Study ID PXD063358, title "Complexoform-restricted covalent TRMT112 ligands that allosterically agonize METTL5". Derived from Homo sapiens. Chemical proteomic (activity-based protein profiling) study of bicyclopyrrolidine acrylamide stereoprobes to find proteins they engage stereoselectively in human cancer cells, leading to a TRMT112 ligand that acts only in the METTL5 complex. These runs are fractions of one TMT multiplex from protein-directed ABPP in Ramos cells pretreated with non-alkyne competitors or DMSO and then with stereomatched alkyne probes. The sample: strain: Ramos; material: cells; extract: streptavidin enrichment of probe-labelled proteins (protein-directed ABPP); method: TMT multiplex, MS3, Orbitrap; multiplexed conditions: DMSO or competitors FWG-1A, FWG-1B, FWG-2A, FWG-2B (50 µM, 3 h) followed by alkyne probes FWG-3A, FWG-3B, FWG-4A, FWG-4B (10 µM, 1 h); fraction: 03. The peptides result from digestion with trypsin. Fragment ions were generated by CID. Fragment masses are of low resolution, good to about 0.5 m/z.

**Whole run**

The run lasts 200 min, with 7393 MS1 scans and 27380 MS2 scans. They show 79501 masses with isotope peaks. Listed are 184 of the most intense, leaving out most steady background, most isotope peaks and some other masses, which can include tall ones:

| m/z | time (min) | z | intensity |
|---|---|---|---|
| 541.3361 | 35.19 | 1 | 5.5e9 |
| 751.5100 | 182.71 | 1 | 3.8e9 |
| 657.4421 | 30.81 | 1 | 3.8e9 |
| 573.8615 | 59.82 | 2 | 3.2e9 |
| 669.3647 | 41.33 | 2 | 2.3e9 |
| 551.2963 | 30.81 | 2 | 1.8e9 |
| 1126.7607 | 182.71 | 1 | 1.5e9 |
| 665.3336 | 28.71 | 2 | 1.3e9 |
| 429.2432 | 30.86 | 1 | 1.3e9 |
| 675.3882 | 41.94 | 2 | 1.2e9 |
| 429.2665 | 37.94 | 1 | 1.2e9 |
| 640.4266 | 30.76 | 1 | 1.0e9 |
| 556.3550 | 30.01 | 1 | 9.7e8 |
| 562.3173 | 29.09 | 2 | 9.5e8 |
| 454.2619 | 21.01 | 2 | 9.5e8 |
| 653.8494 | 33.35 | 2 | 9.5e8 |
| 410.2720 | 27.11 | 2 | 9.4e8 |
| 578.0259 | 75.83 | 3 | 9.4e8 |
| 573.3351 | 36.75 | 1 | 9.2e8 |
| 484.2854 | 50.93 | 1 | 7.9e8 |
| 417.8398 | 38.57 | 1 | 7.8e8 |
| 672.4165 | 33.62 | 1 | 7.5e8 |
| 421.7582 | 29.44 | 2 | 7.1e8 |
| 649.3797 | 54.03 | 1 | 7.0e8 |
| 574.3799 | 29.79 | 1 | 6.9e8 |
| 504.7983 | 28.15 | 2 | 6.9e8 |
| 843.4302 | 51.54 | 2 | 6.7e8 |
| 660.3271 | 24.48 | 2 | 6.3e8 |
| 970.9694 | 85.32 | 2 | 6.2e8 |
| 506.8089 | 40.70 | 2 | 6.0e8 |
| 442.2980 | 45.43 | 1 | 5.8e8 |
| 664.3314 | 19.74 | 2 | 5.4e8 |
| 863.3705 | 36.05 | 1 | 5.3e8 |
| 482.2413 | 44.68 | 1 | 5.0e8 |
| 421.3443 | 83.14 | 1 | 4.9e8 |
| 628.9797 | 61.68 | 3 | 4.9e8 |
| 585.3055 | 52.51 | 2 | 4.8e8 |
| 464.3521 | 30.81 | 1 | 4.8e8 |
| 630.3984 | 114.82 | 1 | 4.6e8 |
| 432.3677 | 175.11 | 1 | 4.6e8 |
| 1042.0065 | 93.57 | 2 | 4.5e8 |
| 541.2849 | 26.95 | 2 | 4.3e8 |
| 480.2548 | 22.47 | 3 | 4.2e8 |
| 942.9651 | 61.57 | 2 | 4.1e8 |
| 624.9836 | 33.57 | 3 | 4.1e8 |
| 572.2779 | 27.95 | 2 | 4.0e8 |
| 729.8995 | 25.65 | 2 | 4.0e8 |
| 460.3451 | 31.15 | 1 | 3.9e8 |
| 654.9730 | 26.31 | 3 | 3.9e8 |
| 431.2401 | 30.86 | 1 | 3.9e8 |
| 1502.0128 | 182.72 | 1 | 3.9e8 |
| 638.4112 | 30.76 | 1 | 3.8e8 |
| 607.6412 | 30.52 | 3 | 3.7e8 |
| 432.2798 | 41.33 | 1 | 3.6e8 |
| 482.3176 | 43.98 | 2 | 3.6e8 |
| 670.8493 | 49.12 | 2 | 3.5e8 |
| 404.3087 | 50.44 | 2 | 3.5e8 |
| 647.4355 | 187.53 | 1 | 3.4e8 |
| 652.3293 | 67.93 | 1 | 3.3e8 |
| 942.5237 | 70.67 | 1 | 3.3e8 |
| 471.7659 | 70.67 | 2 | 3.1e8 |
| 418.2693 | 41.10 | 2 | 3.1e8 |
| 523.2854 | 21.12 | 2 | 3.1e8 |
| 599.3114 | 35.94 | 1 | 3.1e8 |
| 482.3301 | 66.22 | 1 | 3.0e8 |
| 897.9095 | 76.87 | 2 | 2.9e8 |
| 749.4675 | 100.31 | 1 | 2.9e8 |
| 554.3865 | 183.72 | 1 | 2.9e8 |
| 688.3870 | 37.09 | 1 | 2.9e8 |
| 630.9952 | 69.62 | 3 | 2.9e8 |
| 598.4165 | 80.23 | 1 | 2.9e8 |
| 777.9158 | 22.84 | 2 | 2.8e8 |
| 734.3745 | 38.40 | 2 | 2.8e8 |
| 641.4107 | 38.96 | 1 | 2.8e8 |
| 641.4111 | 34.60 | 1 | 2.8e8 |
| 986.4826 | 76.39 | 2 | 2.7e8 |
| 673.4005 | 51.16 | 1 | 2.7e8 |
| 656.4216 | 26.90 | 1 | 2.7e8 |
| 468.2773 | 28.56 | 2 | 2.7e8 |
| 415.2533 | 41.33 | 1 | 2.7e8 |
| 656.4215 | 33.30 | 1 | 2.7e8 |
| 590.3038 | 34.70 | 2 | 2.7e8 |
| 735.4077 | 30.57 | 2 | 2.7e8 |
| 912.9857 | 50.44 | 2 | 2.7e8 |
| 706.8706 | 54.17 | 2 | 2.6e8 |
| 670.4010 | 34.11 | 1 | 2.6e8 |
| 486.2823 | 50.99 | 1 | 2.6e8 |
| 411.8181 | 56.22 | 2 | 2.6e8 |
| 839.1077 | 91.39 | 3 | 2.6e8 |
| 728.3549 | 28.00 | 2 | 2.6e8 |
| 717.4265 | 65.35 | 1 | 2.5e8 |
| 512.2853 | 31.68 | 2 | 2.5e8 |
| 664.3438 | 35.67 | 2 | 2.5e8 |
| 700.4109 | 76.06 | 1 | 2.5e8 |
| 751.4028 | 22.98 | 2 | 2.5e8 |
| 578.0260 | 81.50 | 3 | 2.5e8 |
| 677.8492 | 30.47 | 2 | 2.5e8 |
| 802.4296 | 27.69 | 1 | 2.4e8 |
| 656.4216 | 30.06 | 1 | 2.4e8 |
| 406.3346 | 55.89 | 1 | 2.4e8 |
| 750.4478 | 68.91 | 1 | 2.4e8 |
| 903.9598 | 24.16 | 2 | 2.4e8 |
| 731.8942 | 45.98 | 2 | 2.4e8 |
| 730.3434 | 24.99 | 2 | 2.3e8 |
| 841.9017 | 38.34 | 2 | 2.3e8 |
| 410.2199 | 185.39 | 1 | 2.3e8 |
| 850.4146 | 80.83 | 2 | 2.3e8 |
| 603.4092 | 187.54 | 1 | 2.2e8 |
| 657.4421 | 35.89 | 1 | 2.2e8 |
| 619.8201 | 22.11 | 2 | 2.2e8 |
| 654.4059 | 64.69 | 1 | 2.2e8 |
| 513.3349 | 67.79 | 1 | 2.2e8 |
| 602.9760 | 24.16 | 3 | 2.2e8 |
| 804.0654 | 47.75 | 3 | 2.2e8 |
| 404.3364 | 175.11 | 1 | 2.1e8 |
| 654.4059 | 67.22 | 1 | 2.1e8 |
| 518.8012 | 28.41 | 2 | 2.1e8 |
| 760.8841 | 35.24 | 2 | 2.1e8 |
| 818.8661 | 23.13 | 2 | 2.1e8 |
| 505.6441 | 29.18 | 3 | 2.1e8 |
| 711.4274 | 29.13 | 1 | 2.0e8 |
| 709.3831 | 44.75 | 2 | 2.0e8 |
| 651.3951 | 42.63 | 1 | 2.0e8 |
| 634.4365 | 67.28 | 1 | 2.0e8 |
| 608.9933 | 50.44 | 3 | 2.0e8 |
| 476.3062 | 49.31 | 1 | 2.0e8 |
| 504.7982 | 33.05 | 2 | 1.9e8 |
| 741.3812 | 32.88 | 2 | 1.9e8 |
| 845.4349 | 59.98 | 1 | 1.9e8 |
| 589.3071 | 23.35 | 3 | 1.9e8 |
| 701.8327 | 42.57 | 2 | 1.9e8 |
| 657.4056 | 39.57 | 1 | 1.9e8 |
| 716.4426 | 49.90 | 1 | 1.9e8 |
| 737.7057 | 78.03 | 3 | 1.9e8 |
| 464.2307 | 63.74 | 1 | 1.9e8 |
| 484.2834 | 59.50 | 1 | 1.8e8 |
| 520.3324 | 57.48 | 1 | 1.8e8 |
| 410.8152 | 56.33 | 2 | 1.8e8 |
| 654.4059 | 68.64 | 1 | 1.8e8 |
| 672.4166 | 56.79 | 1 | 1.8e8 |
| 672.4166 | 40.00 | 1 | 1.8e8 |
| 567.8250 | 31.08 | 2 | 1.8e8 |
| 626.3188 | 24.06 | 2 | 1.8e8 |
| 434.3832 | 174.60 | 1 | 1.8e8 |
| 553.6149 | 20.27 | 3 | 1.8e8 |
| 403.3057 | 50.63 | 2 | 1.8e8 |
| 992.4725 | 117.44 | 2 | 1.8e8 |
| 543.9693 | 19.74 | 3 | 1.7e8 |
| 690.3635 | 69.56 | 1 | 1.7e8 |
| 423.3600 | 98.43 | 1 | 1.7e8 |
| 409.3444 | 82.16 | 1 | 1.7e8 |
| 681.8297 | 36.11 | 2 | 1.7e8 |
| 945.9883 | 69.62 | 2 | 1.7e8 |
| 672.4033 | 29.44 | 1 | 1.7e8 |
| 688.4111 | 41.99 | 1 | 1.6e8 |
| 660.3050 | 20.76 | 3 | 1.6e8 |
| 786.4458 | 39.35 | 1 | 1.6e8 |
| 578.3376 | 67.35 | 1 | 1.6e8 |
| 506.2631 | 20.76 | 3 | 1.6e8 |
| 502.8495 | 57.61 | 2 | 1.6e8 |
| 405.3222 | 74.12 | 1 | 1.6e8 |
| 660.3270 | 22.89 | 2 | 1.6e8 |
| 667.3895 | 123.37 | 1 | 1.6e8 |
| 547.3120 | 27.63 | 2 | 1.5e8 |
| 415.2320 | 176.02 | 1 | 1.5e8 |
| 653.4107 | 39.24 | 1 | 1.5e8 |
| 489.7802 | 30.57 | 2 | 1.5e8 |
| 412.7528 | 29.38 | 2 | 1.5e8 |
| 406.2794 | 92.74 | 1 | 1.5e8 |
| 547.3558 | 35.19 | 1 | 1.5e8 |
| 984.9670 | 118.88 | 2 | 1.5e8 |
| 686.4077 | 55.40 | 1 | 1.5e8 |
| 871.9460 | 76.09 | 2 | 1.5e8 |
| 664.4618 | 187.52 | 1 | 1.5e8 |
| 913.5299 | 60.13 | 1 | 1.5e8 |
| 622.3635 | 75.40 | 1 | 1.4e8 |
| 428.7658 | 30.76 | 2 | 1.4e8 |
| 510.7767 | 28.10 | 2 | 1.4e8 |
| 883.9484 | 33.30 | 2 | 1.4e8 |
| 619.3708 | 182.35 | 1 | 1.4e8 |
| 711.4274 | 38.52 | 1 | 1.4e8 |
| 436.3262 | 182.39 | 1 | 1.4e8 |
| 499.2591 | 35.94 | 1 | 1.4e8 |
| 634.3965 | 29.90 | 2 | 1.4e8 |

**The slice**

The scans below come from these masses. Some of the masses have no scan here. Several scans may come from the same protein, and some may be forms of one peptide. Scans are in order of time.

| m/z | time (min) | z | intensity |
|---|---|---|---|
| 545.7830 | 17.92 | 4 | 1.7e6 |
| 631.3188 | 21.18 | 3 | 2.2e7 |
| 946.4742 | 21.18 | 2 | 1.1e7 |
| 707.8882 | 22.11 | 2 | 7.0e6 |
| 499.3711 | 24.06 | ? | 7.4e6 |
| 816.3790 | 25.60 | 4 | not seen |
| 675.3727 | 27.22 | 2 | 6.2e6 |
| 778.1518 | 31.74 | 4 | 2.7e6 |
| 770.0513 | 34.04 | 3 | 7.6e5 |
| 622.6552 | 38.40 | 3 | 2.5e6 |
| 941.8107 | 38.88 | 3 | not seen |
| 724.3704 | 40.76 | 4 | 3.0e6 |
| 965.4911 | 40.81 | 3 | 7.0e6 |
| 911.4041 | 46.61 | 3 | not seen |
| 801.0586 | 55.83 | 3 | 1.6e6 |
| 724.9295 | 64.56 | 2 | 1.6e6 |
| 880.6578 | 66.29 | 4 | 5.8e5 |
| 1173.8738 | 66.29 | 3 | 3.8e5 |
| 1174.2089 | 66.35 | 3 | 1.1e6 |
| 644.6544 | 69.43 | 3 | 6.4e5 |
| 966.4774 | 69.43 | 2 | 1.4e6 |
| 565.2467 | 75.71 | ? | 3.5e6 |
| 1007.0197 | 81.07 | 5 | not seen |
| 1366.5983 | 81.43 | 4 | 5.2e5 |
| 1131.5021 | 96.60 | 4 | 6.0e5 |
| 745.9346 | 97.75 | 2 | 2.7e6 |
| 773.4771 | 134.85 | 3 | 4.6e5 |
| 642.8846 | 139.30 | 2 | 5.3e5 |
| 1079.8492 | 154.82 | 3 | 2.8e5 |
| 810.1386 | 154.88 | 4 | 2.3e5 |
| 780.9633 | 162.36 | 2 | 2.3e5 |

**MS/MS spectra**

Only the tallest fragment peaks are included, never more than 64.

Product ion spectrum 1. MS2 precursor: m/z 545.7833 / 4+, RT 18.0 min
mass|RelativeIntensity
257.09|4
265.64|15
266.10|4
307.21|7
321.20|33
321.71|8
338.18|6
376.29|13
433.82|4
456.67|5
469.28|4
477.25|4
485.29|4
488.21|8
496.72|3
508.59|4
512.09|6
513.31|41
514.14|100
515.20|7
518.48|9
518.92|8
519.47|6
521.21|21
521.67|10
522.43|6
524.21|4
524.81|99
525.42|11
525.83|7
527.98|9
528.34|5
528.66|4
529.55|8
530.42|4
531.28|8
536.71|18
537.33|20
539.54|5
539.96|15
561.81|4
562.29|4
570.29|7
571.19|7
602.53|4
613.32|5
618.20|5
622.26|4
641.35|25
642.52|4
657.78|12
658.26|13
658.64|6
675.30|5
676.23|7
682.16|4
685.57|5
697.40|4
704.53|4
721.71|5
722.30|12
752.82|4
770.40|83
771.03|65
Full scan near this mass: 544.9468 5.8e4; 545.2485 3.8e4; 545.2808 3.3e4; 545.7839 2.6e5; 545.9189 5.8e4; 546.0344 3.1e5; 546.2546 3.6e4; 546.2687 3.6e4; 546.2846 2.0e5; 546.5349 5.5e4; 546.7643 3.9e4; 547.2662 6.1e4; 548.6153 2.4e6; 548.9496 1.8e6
Interpreted peaks:
321.20 b3^2+
376.29 b1
513.31 b2
514.14 y14^3+
521.21 y9^2+
537.33 b12^3+
641.35 b3
642.52 b3 isotope
658.26 y12^2+
722.30 y13^2+
770.40 y14^2+
Match: [TMTpro]-AHQPQASDANREPVAER
Probability: 99%

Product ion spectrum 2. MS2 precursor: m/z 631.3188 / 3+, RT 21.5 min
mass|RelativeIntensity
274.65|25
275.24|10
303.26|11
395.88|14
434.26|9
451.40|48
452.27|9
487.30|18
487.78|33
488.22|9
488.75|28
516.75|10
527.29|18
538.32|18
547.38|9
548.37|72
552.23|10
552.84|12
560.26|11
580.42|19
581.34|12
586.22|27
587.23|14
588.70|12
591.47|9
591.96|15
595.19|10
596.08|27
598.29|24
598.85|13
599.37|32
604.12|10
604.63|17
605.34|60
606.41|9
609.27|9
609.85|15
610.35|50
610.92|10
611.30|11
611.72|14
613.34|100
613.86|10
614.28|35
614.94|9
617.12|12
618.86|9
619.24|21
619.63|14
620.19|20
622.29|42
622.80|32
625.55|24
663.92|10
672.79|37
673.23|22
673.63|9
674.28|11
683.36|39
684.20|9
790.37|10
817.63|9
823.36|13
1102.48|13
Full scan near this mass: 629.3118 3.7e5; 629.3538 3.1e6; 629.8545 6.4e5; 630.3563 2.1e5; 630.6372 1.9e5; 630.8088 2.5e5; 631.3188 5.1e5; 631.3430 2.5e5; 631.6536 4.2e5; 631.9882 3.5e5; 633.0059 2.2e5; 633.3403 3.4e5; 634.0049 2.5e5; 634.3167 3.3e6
Interpreted peaks:
274.65 y2^2+
303.26 y3^2+
395.88 y5^2+
434.26 y1-NH3
451.40 y1
452.27 y1 isotope
487.30 b12^2+
527.29 b6
548.37 y2
552.84 y9^2+
580.42 b14^2+
605.34 y3
606.41 y3 isotope
625.55 prec-H2O^3+
663.92 b16-H2O^2+
672.79 b16^2+
683.36 y12^2+
790.37 y5
1102.48 b13
Match: NQGGGLSSSGAGEGQGPK[TMTpro]
Probability: 99%

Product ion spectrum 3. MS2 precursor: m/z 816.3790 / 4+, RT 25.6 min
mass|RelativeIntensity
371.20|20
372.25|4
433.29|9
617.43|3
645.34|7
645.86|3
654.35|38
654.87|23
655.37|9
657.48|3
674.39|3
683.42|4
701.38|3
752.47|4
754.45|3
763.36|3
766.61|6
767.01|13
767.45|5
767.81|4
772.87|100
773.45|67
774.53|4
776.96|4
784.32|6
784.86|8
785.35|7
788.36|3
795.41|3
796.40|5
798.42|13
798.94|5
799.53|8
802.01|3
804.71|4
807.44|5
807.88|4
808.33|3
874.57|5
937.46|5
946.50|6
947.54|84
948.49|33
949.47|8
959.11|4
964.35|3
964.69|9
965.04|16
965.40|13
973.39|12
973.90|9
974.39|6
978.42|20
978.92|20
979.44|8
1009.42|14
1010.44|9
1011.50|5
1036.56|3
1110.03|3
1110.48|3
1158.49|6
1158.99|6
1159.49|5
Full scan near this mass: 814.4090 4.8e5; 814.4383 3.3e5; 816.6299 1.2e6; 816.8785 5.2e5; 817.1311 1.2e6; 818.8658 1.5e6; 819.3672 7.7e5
Interpreted peaks:
371.20 y3
372.25 y3 isotope
433.29 b1
617.43 b3
654.35 y12^2+
674.39 y6
772.87 y21^3+
773.45 y7
774.53 y7 isotope
874.57 y8
947.54 b6
948.49 b6 isotope
965.04 b24^3+
978.42 b15^2+
1110.03 y20^2+
1158.49 y21^2+
Match: [TMTpro]-QPSSQDPPDASHC[Carbamidomethyl]EDPQAHTVTSDPVR
Probability: 90%

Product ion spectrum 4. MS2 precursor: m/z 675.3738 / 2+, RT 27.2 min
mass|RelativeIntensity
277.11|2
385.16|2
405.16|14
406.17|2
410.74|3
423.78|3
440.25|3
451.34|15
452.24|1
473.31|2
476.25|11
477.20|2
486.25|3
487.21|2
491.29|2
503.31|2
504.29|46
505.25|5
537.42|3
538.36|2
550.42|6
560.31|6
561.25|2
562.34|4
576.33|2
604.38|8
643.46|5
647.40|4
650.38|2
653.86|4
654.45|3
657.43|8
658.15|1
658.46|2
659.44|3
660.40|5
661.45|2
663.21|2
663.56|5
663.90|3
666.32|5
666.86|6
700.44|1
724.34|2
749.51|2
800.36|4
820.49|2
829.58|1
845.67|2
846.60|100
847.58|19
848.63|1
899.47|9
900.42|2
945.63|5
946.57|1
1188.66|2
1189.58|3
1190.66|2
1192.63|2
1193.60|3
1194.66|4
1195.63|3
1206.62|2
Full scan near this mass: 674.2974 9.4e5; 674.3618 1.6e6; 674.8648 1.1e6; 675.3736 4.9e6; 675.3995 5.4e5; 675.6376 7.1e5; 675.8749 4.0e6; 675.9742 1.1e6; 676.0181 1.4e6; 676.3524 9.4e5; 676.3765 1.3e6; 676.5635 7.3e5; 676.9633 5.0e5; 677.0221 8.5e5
Interpreted peaks:
277.11 b2
405.16 b3
406.17 b3 isotope
423.78 y5^2+
451.34 y1
452.24 y1 isotope
476.25 a4
486.25 b4-H2O
504.29 b4
505.25 b4 isotope
537.42 y7^2+
550.42 y2
654.45 b6-H2O
660.40 y3-H2O
749.51 y4
800.36 b7
846.60 y5
847.58 y5 isotope
899.47 b8
900.42 b8 isotope
945.63 y6
946.57 y6 isotope
Match: M[Oxidation]EQVPAQVK[TMTpro]
Probability: 99%

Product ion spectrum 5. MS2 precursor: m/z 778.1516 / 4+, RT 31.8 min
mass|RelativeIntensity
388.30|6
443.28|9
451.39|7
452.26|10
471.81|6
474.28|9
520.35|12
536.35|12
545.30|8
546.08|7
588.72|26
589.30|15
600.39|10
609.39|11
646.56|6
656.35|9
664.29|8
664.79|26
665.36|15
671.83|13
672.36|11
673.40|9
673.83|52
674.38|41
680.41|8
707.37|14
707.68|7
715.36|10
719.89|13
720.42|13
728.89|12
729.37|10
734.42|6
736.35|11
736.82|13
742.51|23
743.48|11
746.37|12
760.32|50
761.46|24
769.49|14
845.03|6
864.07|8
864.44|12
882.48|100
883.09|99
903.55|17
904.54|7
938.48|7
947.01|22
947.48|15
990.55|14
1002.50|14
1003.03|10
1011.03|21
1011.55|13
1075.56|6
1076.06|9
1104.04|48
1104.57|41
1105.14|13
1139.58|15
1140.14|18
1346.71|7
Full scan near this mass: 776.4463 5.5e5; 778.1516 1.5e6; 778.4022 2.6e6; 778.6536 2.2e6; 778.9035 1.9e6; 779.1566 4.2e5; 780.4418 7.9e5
Interpreted peaks:
388.30 y7^2+
452.26 b7^2+ or y9^2+
474.28 y4
520.35 b2
545.30 b9^2+
588.72 y14^3+
589.30 y5
609.39 b10^2+
656.35 b4-H2O
673.83 b11^2+
674.38 b4 or y16^3+
760.32 y19^3+
864.44 y23^3+
882.48 y14^2+
903.55 b7 or y9
947.01 y15^2+
990.55 y10
1011.03 y16^2+
1075.56 y17^2+
1104.04 y18^2+ or b16^2+
1139.58 y19^2+
1346.71 b11
Match: SK[TMTpro]GPSAAGEQEPDK[TMTpro]ESGASVDEVAR
Probability: 99%

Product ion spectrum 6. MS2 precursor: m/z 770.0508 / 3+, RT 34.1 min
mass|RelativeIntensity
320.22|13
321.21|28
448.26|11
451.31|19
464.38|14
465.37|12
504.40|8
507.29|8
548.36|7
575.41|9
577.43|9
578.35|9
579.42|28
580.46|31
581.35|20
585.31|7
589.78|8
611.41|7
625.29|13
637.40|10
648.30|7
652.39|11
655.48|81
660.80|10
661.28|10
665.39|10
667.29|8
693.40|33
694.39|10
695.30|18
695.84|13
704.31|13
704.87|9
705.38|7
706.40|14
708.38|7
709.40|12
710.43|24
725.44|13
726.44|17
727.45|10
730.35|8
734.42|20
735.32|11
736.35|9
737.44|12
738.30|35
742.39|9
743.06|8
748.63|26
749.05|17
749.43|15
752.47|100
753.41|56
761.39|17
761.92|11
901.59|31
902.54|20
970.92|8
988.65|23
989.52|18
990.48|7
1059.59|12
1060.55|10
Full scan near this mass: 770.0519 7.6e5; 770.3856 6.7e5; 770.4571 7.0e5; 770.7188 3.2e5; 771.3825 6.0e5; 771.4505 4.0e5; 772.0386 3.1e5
Interpreted peaks:
589.78 b8^2+
625.29 b9^2+
661.28 b10^2+
695.30 y12^2+ or b11-H2O^2+
704.31 b11^2+
734.42 b4
735.32 b4 isotope
901.59 y7
988.65 y8
989.52 y8 isotope
1059.59 y9
1060.55 y9 isotope
Match: GK[TMTpro]EDEGEEAASPM[Oxidation]LQIQR
Probability: 65%
Other possibilities: anything else (35%)

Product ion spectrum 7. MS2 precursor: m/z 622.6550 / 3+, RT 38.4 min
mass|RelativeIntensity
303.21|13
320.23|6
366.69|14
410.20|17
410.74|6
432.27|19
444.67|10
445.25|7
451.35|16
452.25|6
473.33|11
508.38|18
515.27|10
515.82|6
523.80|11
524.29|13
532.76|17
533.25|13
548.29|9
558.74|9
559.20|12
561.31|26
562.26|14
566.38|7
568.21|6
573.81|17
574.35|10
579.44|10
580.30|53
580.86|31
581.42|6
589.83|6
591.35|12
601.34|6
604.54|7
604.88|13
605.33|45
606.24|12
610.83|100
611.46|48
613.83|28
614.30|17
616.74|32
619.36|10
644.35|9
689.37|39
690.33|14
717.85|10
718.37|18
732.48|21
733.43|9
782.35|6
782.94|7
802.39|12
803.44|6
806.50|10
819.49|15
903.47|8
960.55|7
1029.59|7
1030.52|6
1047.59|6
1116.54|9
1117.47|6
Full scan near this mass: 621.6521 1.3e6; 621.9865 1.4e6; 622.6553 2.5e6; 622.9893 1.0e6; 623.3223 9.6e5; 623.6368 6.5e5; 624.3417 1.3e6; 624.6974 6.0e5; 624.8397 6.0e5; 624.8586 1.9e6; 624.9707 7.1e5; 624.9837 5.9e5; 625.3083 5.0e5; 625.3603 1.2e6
Interpreted peaks:
303.21 y2
432.27 y3
473.33 b7-H2O^2+
532.76 b8^2+
548.29 b2
561.31 y4
580.30 b9-H2O^2+
591.35 a3
601.34 b3-H2O
616.74 prec-H2O^3+
619.36 b3
644.35 b10-H2O^2+
689.37 y5
690.33 y5 isotope
717.85 b11^2+
732.48 b4
733.43 b4 isotope
782.35 b12^2+
802.39 y6
803.44 y6 isotope
819.49 b5
903.47 y7
960.55 y8
1029.59 y9-H2O
1047.59 y9
1116.54 y10-H2O
1117.47 y10-H2O isotope
Match: [TMTpro]-ENALSSGTLQEEQR
Probability: 99%

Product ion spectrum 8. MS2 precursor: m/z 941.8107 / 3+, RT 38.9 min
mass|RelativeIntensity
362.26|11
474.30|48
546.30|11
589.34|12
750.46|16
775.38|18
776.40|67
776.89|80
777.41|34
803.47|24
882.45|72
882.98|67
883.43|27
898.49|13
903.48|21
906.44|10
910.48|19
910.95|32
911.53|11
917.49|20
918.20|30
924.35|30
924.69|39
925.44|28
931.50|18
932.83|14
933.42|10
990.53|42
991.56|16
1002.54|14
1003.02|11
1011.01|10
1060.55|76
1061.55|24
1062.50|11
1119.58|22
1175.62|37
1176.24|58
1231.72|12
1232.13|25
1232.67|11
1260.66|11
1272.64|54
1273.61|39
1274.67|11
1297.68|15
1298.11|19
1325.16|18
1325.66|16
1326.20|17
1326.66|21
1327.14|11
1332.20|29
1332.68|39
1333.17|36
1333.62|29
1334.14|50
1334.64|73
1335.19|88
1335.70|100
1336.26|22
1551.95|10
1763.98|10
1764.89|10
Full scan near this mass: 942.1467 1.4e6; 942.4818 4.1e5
Interpreted peaks:
362.26 b1
474.30 y4
546.30 b3
589.34 y5
775.38 y7
776.89 y12^2+
803.47 b6
882.45 y14^2+
903.48 y9
917.49 b12^2+
931.50 b7
990.53 y10
991.56 y10 isotope
1011.01 y16^2+
1060.55 b8
1061.55 b8 isotope
1119.58 y11
1175.62 b18^2+
1272.64 b10
1273.61 b10 isotope
1325.16 b21^2+
1551.95 y12
1763.98 y14
1764.89 y14 isotope
Match: [TMTpro]-GPSAGEQEPDK[TMTpro]ESGASVDEVAR
Probability: 99%

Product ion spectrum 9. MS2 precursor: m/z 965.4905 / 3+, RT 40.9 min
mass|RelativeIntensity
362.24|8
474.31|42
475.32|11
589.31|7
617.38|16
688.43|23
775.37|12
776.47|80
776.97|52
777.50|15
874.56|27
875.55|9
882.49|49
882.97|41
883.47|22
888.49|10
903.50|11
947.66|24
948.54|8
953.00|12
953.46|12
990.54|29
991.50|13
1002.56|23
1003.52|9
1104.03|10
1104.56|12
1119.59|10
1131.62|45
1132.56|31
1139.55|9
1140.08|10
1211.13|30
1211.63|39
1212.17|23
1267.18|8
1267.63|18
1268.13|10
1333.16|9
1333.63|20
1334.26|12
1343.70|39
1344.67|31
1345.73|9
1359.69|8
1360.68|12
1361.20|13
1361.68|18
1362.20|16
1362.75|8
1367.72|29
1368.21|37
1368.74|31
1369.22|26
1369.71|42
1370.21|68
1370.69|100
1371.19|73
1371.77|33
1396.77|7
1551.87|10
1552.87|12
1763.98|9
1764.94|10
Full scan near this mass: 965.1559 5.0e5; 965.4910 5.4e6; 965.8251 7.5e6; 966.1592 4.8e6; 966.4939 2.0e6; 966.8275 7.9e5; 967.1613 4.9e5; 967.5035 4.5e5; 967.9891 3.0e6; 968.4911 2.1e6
Against scan 5, the neutral mass is about 215.13 Da lighter. Recurring here: scan 5's y4, y5, y10, y14^2+ and y19^2+. Shifted by that mass: scan 5's b11 to 1131.62 (b9 here).
Interpreted peaks:
362.24 b1
474.31 y4
475.32 y4 isotope
589.31 y5
617.38 b4
688.43 y6 or b5
775.37 y7
776.47 y12^2+
874.56 b7
875.55 b7 isotope
882.49 y14^2+
888.49 b12^2+
903.50 y9
953.46 b13^2+
990.54 y10
991.50 y10 isotope
1002.56 b8
1003.52 b8 isotope
1104.03 y18^2+ or b17^2+
1119.59 y11
1131.62 b9
1132.56 b9 isotope
1139.55 y19^2+
1211.13 b19^2+
1343.70 b11
1344.67 b11 isotope
1360.68 b22^2+
1551.87 y12
1552.87 y12 isotope
1763.98 y14
1764.94 y14 isotope
Match: [TMTpro]-GPSAAGEQEPDK[TMTpro]ESGASVDEVAR
Probability: 99%

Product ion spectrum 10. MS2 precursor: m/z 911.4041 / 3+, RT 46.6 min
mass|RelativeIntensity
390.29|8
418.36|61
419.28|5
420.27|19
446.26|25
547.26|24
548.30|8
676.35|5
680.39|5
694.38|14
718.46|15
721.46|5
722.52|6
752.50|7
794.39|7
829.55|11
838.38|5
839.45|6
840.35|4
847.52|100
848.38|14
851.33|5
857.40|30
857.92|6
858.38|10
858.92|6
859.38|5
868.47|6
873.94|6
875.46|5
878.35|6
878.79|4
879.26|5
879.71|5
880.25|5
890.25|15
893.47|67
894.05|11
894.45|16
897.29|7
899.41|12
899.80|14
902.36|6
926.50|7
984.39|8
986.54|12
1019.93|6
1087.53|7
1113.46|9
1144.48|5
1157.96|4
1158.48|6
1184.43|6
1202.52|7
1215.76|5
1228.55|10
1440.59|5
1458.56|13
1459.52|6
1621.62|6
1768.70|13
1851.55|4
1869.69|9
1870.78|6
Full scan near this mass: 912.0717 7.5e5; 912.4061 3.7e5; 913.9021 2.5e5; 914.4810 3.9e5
Interpreted peaks:
390.29 a1
418.36 b1
419.28 b1 isotope
446.26 y4
547.26 y5
548.30 y5 isotope
676.35 y6-H2O
694.38 y6
839.45 y7-H2O
857.40 y7
873.94 b13^2+
926.50 b6
986.54 y8
1019.93 b15^2+
1087.53 y9
1157.96 y20^2+
1202.52 y10
1215.76 b8
Match: [TMTpro]-LPPGEQC[Carbamidomethyl]EGEEDTEYM[Oxidation]TPSSR
Probability: 99%

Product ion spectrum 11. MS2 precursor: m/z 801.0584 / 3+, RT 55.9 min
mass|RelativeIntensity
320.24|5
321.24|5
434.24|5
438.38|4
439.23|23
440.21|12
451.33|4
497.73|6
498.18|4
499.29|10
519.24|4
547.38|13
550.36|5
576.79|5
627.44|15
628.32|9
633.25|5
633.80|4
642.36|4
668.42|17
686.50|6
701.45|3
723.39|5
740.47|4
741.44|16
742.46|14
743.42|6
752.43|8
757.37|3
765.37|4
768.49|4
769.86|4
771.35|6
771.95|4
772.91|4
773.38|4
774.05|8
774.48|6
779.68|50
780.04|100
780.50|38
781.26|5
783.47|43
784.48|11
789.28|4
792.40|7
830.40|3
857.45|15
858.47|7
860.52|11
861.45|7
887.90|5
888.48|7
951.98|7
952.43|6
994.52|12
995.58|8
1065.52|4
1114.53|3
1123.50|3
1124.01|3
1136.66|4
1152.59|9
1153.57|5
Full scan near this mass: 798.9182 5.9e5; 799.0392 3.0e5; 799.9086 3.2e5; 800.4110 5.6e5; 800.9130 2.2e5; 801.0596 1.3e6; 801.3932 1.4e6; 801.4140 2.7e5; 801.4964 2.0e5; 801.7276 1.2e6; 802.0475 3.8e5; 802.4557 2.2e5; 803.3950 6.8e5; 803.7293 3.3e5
Interpreted peaks:
434.24 b1
499.29 y5
547.38 b2
576.79 y12^2+
627.44 y7
742.46 y8
743.42 y8 isotope
771.35 y15^2+
772.91 b11^2+
830.40 b12^2+
857.45 y9
858.47 y9 isotope
860.52 b5
861.45 b5 isotope
951.98 b15^2+
994.52 y10
995.58 y10 isotope
1065.52 y11
1136.66 b7
1152.59 y12
1153.57 y12 isotope
Match: [TMTpro]-ELPTDM[Oxidation]ELSAHDDGAPAGVR
Probability: 99%

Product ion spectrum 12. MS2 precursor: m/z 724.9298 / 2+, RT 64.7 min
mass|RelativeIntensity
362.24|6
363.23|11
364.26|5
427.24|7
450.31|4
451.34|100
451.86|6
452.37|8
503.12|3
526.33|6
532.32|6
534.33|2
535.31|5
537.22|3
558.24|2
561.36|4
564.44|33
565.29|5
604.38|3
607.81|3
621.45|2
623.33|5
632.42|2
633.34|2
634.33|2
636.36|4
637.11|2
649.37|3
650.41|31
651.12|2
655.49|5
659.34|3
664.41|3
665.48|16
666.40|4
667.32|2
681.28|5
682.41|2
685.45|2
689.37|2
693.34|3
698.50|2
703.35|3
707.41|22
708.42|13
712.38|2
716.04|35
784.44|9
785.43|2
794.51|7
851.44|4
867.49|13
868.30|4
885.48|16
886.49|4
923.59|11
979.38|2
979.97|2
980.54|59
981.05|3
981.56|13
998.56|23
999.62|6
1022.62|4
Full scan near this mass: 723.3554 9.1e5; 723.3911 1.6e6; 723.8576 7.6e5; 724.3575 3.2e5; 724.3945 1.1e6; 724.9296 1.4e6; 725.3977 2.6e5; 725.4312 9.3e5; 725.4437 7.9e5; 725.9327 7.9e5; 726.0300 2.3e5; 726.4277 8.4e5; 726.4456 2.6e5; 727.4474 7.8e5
Interpreted peaks:
427.24 b4
451.34 y1
526.33 b5
564.44 y2
565.29 y2 isotope
655.49 b6
665.48 y3
666.40 y3 isotope
716.04 prec-H2O^2+
784.44 b7
785.43 b7 isotope
794.51 y4
867.49 b8-H2O
868.30 b8-H2O isotope
885.48 b8
886.49 b8 isotope
923.59 y5
980.54 b9-H2O
998.56 b9
999.62 b9 isotope
1022.62 y6
Match: VVEVVEETIK[TMTpro]
Probability: 99%

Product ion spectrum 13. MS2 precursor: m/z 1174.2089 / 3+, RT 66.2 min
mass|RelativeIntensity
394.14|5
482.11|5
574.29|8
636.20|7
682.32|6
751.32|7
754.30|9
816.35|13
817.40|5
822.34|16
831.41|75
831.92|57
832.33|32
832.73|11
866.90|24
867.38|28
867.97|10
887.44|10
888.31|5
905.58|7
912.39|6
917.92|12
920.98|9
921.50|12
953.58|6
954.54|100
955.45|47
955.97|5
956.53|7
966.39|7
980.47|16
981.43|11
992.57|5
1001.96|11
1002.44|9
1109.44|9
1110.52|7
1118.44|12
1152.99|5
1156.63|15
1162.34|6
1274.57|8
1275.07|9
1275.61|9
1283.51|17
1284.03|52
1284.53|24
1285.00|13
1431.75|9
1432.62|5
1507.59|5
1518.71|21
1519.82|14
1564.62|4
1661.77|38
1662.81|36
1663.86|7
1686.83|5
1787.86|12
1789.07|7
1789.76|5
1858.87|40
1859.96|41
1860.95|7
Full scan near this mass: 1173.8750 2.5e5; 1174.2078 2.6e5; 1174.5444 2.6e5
Interpreted peaks:
574.29 b3
636.20 y5
751.32 y6
754.30 y14^2+
822.34 y7
831.41 y16^2+
866.90 y17^2+
920.98 b17-H2O^2+
954.54 b7
955.45 b7 isotope
980.47 y9
981.43 y9 isotope
992.57 y20-H2O^2+
1109.44 y10
1110.52 y10 isotope
1274.57 y26-H2O^2+
1284.03 y26^2+
1431.75 b12
1432.62 b12 isotope
1507.59 y14
1518.71 b13
1519.82 b13 isotope
1564.62 y15
1661.77 y16
1662.81 y16 isotope
1686.83 b15
1787.86 b16
1858.87 b17
1859.96 b17 isotope
Match: [TMTpro]-GPDGPPEPPPADSPATAPGPDDAEGTADTSLC[Carbamidomethyl]R via the M+1 peak
Probability: 90%

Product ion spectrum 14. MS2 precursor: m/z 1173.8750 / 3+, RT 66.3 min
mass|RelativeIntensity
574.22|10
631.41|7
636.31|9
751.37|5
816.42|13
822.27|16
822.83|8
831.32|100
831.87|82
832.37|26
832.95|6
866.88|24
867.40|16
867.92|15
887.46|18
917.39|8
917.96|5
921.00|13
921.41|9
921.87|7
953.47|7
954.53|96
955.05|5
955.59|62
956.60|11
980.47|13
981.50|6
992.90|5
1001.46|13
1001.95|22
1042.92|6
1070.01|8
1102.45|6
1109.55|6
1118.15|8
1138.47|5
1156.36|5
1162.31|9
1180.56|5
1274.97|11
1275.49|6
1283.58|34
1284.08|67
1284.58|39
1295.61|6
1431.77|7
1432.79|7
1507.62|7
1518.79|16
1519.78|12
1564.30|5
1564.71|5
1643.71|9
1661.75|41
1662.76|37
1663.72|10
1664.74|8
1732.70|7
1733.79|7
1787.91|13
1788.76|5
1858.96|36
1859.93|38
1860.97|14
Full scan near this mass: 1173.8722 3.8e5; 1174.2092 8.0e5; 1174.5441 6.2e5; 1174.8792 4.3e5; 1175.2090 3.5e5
Interpreted peaks:
574.22 b3
631.41 b4
636.31 y5
751.37 y6
822.27 y7
831.32 y16^2+
866.88 y17^2+
917.39 y18^2+
921.00 b17-H2O^2+
954.53 b7
980.47 y9
981.50 y9 isotope
1001.46 y20^2+
1102.45 y22^2+
1109.55 y10
1180.56 y11
1283.58 y26^2+
1295.61 y12
1431.77 b12
1432.79 b12 isotope
1507.62 y14
1518.79 b13
1519.78 b13 isotope
1564.71 y15
1643.71 y16-H2O
1661.75 y16
1662.76 y16 isotope
1732.70 y17
1733.79 y17 isotope
1787.91 b16
1788.76 b16 isotope
1858.96 b17
1859.93 b17 isotope
Match: [TMTpro]-GPDGPPEPPPADSPATAPGPDDAEGTADTSLC[Carbamidomethyl]R
Probability: 99%

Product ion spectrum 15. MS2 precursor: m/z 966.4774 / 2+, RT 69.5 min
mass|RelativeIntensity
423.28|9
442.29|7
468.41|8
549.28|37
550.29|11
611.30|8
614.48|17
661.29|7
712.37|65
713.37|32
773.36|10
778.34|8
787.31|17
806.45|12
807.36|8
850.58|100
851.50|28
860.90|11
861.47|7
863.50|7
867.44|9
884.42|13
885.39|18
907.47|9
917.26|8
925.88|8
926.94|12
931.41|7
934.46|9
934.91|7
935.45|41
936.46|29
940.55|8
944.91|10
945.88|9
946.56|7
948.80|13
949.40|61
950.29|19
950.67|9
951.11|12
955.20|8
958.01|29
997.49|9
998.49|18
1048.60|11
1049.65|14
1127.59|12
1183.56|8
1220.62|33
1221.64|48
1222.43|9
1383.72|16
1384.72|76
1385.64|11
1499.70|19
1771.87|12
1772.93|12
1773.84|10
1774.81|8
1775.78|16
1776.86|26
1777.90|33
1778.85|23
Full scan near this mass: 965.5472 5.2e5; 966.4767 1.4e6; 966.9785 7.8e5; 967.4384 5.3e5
Interpreted peaks:
549.28 b2
550.29 b2 isotope
611.30 y5
712.37 y6
713.37 y6 isotope
778.34 a5
806.45 b5
807.36 b5 isotope
867.44 y8-NH3
884.42 y8
907.47 a6
935.45 b6
936.46 b6 isotope
997.49 y9
1048.60 b7
1220.62 b9
1221.64 y11-H2O
1383.72 y13
Match: [TMTpro]-EDGSLEIGDTTTFSR
Probability: 90%

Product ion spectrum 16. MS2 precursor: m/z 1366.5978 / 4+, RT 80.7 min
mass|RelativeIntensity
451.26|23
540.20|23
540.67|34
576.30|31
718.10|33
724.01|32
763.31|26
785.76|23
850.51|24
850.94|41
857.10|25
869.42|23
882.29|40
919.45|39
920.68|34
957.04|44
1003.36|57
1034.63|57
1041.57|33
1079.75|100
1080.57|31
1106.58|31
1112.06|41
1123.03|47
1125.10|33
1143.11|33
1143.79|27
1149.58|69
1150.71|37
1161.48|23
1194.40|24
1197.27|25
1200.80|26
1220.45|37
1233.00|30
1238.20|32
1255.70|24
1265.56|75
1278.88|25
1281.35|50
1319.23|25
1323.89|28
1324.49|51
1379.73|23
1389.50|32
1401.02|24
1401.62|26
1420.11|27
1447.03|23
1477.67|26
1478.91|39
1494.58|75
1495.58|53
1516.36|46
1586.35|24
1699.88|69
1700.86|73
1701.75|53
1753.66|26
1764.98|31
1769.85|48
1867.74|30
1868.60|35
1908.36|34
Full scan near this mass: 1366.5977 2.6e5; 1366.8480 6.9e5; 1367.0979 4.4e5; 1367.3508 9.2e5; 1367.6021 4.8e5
Interpreted peaks:
451.26 y1
919.45 b6
1003.36 y18^3+
1034.63 b7
1041.57 y19^3+
1079.75 y4
1080.57 y4 isotope
1123.03 y21^3+
1143.11 y12^2+
1149.58 b8
1161.48 y22^3+
1200.80 y13^2+
1238.20 y24^3+
1323.89 y26^3+
1401.62 b22^2+
1447.03 y17^2+
1477.67 y30^3+ or b11-NH3
1494.58 b11
1495.58 b11 isotope
1867.74 b14
1868.60 b14 isotope
Match: [TMTpro]-LAADEDDDDDDEEDDDEDDDDDDFDDEEAEEK[TMTpro]APVK[TMTpro]K[TMTpro]
Probability: 99%

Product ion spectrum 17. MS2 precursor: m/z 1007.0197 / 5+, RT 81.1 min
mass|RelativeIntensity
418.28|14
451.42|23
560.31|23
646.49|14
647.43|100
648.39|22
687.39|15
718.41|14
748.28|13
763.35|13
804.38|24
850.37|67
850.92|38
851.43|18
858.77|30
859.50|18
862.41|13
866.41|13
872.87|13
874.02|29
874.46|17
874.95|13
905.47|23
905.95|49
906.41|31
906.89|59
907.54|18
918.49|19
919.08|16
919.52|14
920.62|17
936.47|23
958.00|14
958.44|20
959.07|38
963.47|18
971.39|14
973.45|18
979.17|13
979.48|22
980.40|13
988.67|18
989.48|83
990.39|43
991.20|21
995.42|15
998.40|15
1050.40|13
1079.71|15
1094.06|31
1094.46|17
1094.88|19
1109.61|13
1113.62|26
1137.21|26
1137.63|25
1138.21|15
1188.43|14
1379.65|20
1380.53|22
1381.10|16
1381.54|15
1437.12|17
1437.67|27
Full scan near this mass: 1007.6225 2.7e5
Compared with scan 16, the neutral mass is about 432.30 Da lighter. Recurring here: that scan's y1. Moved by the same mass, divided by the ion's charge: scan 16's y4 to 647.43 (y3 here), y24^3+ to 1094.06 (y23^3+ here).
Interpreted peaks:
418.28 b1
451.42 y1
560.31 b3
647.43 y3
648.39 y3 isotope
718.41 y4
804.38 b5
1094.06 y23^3+
1379.65 b10
Match: [TMTpro]-LAADEDDDDDDEEDDDEDDDDDDFDDEEAEEK[TMTpro]APVK[TMTpro]
Probability: 90%

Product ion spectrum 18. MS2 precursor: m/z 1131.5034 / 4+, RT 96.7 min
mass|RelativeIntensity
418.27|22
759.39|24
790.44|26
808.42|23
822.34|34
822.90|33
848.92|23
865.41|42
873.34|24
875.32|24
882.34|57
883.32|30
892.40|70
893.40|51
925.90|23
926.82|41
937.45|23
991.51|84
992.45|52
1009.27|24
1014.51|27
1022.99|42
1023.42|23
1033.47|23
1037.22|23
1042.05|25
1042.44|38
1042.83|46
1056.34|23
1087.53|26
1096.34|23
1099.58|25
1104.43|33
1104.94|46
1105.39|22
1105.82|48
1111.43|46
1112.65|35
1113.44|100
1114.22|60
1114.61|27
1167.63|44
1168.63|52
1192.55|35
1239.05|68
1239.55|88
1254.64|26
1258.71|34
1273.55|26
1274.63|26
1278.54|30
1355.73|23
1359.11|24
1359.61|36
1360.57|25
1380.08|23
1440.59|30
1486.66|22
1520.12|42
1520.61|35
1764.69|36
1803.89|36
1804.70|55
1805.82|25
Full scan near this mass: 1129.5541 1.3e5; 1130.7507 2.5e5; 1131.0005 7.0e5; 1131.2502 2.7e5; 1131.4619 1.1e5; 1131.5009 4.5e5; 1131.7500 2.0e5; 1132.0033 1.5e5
Interpreted peaks:
418.27 b1
790.44 b5-H2O
808.42 b5
875.32 y7-NH3
892.40 y7
893.40 y7 isotope
925.90 y16^2+
937.45 b6
991.51 y8
992.45 y8 isotope
1087.53 y9-NH3
1104.94 y19^2+
1167.63 b8
1239.05 y22^2+
1254.64 b9
1278.54 y11
1355.73 b10
1359.61 y25^2+
1803.89 b13
Match: [TMTpro]-LSSSEETESTQC[Carbamidomethyl]C[Carbamidomethyl]PGSPVAQTESPC[Carbamidomethyl]DLSSIVEEENTDR via the M+3 peak
Probability: 90%

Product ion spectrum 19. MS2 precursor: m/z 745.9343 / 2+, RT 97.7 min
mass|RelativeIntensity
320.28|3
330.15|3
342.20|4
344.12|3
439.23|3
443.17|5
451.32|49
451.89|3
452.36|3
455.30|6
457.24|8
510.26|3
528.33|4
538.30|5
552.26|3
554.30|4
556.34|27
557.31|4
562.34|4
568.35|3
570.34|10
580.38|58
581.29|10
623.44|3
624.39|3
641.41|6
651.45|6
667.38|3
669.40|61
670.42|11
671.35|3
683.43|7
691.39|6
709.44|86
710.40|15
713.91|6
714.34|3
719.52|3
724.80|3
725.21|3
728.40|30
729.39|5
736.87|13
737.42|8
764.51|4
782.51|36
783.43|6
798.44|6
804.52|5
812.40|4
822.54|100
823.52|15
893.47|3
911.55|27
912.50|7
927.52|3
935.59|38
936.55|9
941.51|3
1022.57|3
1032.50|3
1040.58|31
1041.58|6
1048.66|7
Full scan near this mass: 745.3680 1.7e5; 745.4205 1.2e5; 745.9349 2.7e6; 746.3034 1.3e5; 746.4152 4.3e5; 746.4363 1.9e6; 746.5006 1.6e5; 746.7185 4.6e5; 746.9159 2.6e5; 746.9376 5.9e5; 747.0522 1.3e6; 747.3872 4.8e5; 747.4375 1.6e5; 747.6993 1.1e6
Interpreted peaks:
330.15 b3
443.17 b4
451.32 y1
528.33 a5
538.30 b5-H2O
556.34 b5
557.31 b5 isotope
562.34 y2-H2O
580.38 y2
581.29 y2 isotope
641.41 a6
651.45 b6-H2O
669.40 b6
670.42 b6 isotope
691.39 y3-H2O
709.44 y3
710.40 y3 isotope
736.87 prec-H2O^2+
764.51 b7-H2O
782.51 b7
783.43 b7 isotope
804.52 y4-H2O
822.54 y4
823.52 y4 isotope
893.47 b8-H2O
911.55 b8
912.50 b8 isotope
935.59 y5
936.55 y5 isotope
1022.57 b9-H2O
1040.58 b9
1041.58 b9 isotope
1048.66 y6
Match: VDDLLIIEEK[TMTpro]
Probability: 99%

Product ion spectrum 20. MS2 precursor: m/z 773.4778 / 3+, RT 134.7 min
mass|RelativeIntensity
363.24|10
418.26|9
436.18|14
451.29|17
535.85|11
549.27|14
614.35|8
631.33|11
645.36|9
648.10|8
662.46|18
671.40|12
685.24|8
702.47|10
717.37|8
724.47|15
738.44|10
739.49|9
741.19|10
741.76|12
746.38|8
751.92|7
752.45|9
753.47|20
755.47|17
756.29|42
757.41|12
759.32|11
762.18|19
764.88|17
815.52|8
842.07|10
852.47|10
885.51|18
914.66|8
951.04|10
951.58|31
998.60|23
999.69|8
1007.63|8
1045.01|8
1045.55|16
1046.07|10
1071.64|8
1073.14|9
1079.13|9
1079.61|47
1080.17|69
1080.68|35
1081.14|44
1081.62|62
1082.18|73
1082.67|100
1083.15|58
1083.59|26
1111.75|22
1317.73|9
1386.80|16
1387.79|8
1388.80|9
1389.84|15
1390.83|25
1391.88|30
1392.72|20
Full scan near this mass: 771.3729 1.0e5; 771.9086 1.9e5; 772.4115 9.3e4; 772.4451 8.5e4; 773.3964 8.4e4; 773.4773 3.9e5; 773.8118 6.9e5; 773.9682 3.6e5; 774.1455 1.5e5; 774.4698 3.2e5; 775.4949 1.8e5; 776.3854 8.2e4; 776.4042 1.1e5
Interpreted peaks:
418.26 b1
451.29 y1
535.85 b7^2+
614.35 b3-NH3
631.33 b3
702.47 b4
724.47 y3
752.45 y11^2+
753.47 b12-H2O^2+
815.52 b5
852.47 y5
914.66 b6
951.04 y15^2+
951.58 y6
Match: [TMTpro]-LNVAIVRPSIVGASWK[TMTpro]
Probability: 90%

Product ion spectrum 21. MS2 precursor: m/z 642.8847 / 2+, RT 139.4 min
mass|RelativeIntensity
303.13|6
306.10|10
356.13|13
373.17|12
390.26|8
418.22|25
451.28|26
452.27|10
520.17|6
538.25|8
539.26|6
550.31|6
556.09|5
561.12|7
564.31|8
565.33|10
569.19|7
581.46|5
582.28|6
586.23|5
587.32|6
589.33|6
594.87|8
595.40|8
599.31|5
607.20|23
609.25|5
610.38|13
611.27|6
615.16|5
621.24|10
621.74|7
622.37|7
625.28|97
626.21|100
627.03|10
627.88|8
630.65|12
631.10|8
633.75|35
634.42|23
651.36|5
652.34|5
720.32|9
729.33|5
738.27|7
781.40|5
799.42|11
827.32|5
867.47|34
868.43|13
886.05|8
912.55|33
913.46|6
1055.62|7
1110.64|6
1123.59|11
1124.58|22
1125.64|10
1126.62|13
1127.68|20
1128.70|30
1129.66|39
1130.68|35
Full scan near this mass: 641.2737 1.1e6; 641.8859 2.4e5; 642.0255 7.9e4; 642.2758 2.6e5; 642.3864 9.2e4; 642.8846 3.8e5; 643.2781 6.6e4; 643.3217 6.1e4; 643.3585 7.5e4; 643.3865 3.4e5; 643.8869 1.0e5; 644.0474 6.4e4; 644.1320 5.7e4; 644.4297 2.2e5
Interpreted peaks:
356.13 y3-NH3
373.17 y3
390.26 a1
418.22 b1
565.33 b2
633.75 prec-H2O^2+
652.34 b3
720.32 y6
781.40 b4-H2O
799.42 b4
867.47 y7
868.43 y7 isotope
912.55 b5
913.46 b5 isotope
1110.64 b7
Match: [TMTpro]-IFSFLPTR
Probability: 99%

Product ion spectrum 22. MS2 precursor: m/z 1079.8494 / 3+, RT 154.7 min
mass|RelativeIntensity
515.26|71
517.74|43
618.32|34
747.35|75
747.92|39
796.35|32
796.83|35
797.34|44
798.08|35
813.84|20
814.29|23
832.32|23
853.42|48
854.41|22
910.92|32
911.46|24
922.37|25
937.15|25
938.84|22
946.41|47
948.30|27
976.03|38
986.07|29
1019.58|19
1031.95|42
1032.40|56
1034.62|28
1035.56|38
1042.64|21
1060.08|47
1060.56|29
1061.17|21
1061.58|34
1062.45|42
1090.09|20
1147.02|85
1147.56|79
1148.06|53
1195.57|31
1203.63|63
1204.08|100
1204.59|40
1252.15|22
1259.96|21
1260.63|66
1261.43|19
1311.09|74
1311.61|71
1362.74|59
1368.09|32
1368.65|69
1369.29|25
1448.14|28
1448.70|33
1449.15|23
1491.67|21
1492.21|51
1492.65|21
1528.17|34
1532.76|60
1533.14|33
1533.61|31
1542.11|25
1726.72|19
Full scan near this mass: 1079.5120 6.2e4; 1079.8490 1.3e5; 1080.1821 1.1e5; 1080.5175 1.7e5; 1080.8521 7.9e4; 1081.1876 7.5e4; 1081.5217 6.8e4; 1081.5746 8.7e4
Interpreted peaks:
515.26 y4
618.32 b6
814.29 b8-H2O or b15-H2O^2+
832.32 b8
910.92 y13^2+
1032.40 y15^2+
1034.62 y6
1060.56 b10
1147.02 y17^2+
1204.08 y18^2+
1259.96 y19^2+
1311.09 y20^2+
1368.65 y21^2+
1448.14 y22^2+
1492.21 y23^2+
1726.72 b16-H2O
Match: PSASC[Carbamidomethyl]DTLLDDIEDIVSQEDSK[TMTpro]PQDR
Probability: 99%

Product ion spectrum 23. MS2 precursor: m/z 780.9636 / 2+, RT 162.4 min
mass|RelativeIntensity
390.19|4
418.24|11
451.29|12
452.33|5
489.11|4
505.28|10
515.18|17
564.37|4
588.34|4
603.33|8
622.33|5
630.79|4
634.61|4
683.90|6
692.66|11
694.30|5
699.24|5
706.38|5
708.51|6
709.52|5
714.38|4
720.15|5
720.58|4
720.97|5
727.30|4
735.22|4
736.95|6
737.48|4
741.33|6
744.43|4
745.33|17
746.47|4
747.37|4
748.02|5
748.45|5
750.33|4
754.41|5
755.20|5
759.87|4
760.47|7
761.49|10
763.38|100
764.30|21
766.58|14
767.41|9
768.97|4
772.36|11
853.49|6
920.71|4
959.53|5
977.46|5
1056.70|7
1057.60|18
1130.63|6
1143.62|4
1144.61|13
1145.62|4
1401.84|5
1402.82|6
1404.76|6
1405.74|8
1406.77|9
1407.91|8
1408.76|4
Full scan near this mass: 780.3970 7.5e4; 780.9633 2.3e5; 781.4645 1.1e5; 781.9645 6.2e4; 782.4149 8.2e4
Interpreted peaks:
390.19 a1
418.24 b1
505.28 b2
515.18 y4-NH3
603.33 y5
760.47 a4
959.53 y8
1056.70 y9
1143.62 y10
Match: [TMTpro]-LSPWGLAPLFR
Probability: 90%

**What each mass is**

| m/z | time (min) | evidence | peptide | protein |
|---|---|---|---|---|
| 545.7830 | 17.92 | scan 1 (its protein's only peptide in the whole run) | [TMTpro]-AHQPQASDANREPVAER | CEP68 (rests on one peptide) |
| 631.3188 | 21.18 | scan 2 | NQGGGLSSSGAGEGQGPK[TMTpro] | EPRS1 |
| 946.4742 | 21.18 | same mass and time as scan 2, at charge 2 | NQGGGLSSSGAGEGQGPK[TMTpro] | EPRS1 |
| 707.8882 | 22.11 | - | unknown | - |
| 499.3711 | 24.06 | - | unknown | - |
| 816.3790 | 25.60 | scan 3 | [TMTpro]-QPSSQDPPDASHC[Carbamidomethyl]EDPQAHTVTSDPVR | AKAP13 |
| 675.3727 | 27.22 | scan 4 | M[Oxidation]EQVPAQVK[TMTpro] | CDKAL1 |
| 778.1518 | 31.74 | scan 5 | SK[TMTpro]GPSAAGEQEPDK[TMTpro]ESGASVDEVAR | METAP2 |
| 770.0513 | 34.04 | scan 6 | GK[TMTpro]EDEGEEAASPM[Oxidation]LQIQR (uncertain) | DYNC1H1, if the peptide is right |
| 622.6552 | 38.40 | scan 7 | [TMTpro]-ENALSSGTLQEEQR | AKAP13 |
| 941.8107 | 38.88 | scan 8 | [TMTpro]-GPSAGEQEPDK[TMTpro]ESGASVDEVAR | a variant or close relative of METAP2 |
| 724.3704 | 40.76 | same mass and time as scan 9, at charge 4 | [TMTpro]-GPSAAGEQEPDK[TMTpro]ESGASVDEVAR | METAP2 |
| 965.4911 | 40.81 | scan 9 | [TMTpro]-GPSAAGEQEPDK[TMTpro]ESGASVDEVAR | METAP2 |
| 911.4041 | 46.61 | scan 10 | [TMTpro]-LPPGEQC[Carbamidomethyl]EGEEDTEYM[Oxidation]TPSSR | CBL |
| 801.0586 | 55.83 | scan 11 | [TMTpro]-ELPTDM[Oxidation]ELSAHDDGAPAGVR | AKAP13 |
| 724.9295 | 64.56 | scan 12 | VVEVVEETIK[TMTpro] | CDKAL1 |
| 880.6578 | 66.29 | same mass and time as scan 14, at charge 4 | [TMTpro]-GPDGPPEPPPADSPATAPGPDDAEGTADTSLC[Carbamidomethyl]R | FBXO46 |
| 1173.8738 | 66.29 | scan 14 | [TMTpro]-GPDGPPEPPPADSPATAPGPDDAEGTADTSLC[Carbamidomethyl]R | FBXO46 |
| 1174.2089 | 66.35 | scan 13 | [TMTpro]-GPDGPPEPPPADSPATAPGPDDAEGTADTSLC[Carbamidomethyl]R via the M+1 peak | FBXO46 |
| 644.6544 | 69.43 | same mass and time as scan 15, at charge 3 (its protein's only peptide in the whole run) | [TMTpro]-EDGSLEIGDTTTFSR | UBA7 (rests on one peptide) |
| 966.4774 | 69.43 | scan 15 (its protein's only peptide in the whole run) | [TMTpro]-EDGSLEIGDTTTFSR | UBA7 (rests on one peptide) |
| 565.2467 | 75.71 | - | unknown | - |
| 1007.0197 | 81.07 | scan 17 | [TMTpro]-LAADEDDDDDDEEDDDEDDDDDDFDDEEAEEK[TMTpro]APVK[TMTpro] | NPM1 |
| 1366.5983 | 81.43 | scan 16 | [TMTpro]-LAADEDDDDDDEEDDDEDDDDDDFDDEEAEEK[TMTpro]APVK[TMTpro]K[TMTpro] | NPM1 |
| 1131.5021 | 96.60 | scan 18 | [TMTpro]-LSSSEETESTQC[Carbamidomethyl]C[Carbamidomethyl]PGSPVAQTESPC[Carbamidomethyl]DLSSIVEEENTDR via the M+3 peak | AKAP13 |
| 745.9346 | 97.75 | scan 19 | VDDLLIIEEK[TMTpro] | DYNC1H1 |
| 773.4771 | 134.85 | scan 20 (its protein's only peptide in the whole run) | [TMTpro]-LNVAIVRPSIVGASWK[TMTpro] | FAR1 (rests on one peptide) |
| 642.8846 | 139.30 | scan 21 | [TMTpro]-IFSFLPTR | FBXO46 |
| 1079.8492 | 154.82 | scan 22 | PSASC[Carbamidomethyl]DTLLDDIEDIVSQEDSK[TMTpro]PQDR | CDKAL1 |
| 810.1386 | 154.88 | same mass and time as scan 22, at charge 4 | PSASC[Carbamidomethyl]DTLLDDIEDIVSQEDSK[TMTpro]PQDR | CDKAL1 |
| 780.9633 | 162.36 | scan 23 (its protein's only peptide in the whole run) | [TMTpro]-LSPWGLAPLFR | PRR14 (rests on one peptide) |

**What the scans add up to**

- Scans 3, 7, 11 and 18: 4 peptides of A-kinase anchor protein 13 (AKAP13, Q12802). These scans cover residues 330-367, 697-723, 939-952 and 1194-1213 of its 2813 residues.
- Scans 4, 12 and 22: 3 peptides of Threonylcarbamoyladenosine tRNA methylthiotransferase (CDKAL1, Q5VV42). These scans cover residues 2-27, 163-172 and 405-413 of its 579 residues.
- Scans 5, 8 and 9: 3 peptides of Methionine aminopeptidase 2 (METAP2, P50579) or of its close relatives.
- Scans 13, 14 and 21: 2 peptides of F-box only protein 46 (FBXO46, Q6PJ61). These scans cover residues 415-447 and 484-491 of its 603 residues.
- Scans 16 and 17: 2 peptides of Nucleophosmin (NPM1, P06748). These scans cover residues 158-194 of its 294 residues.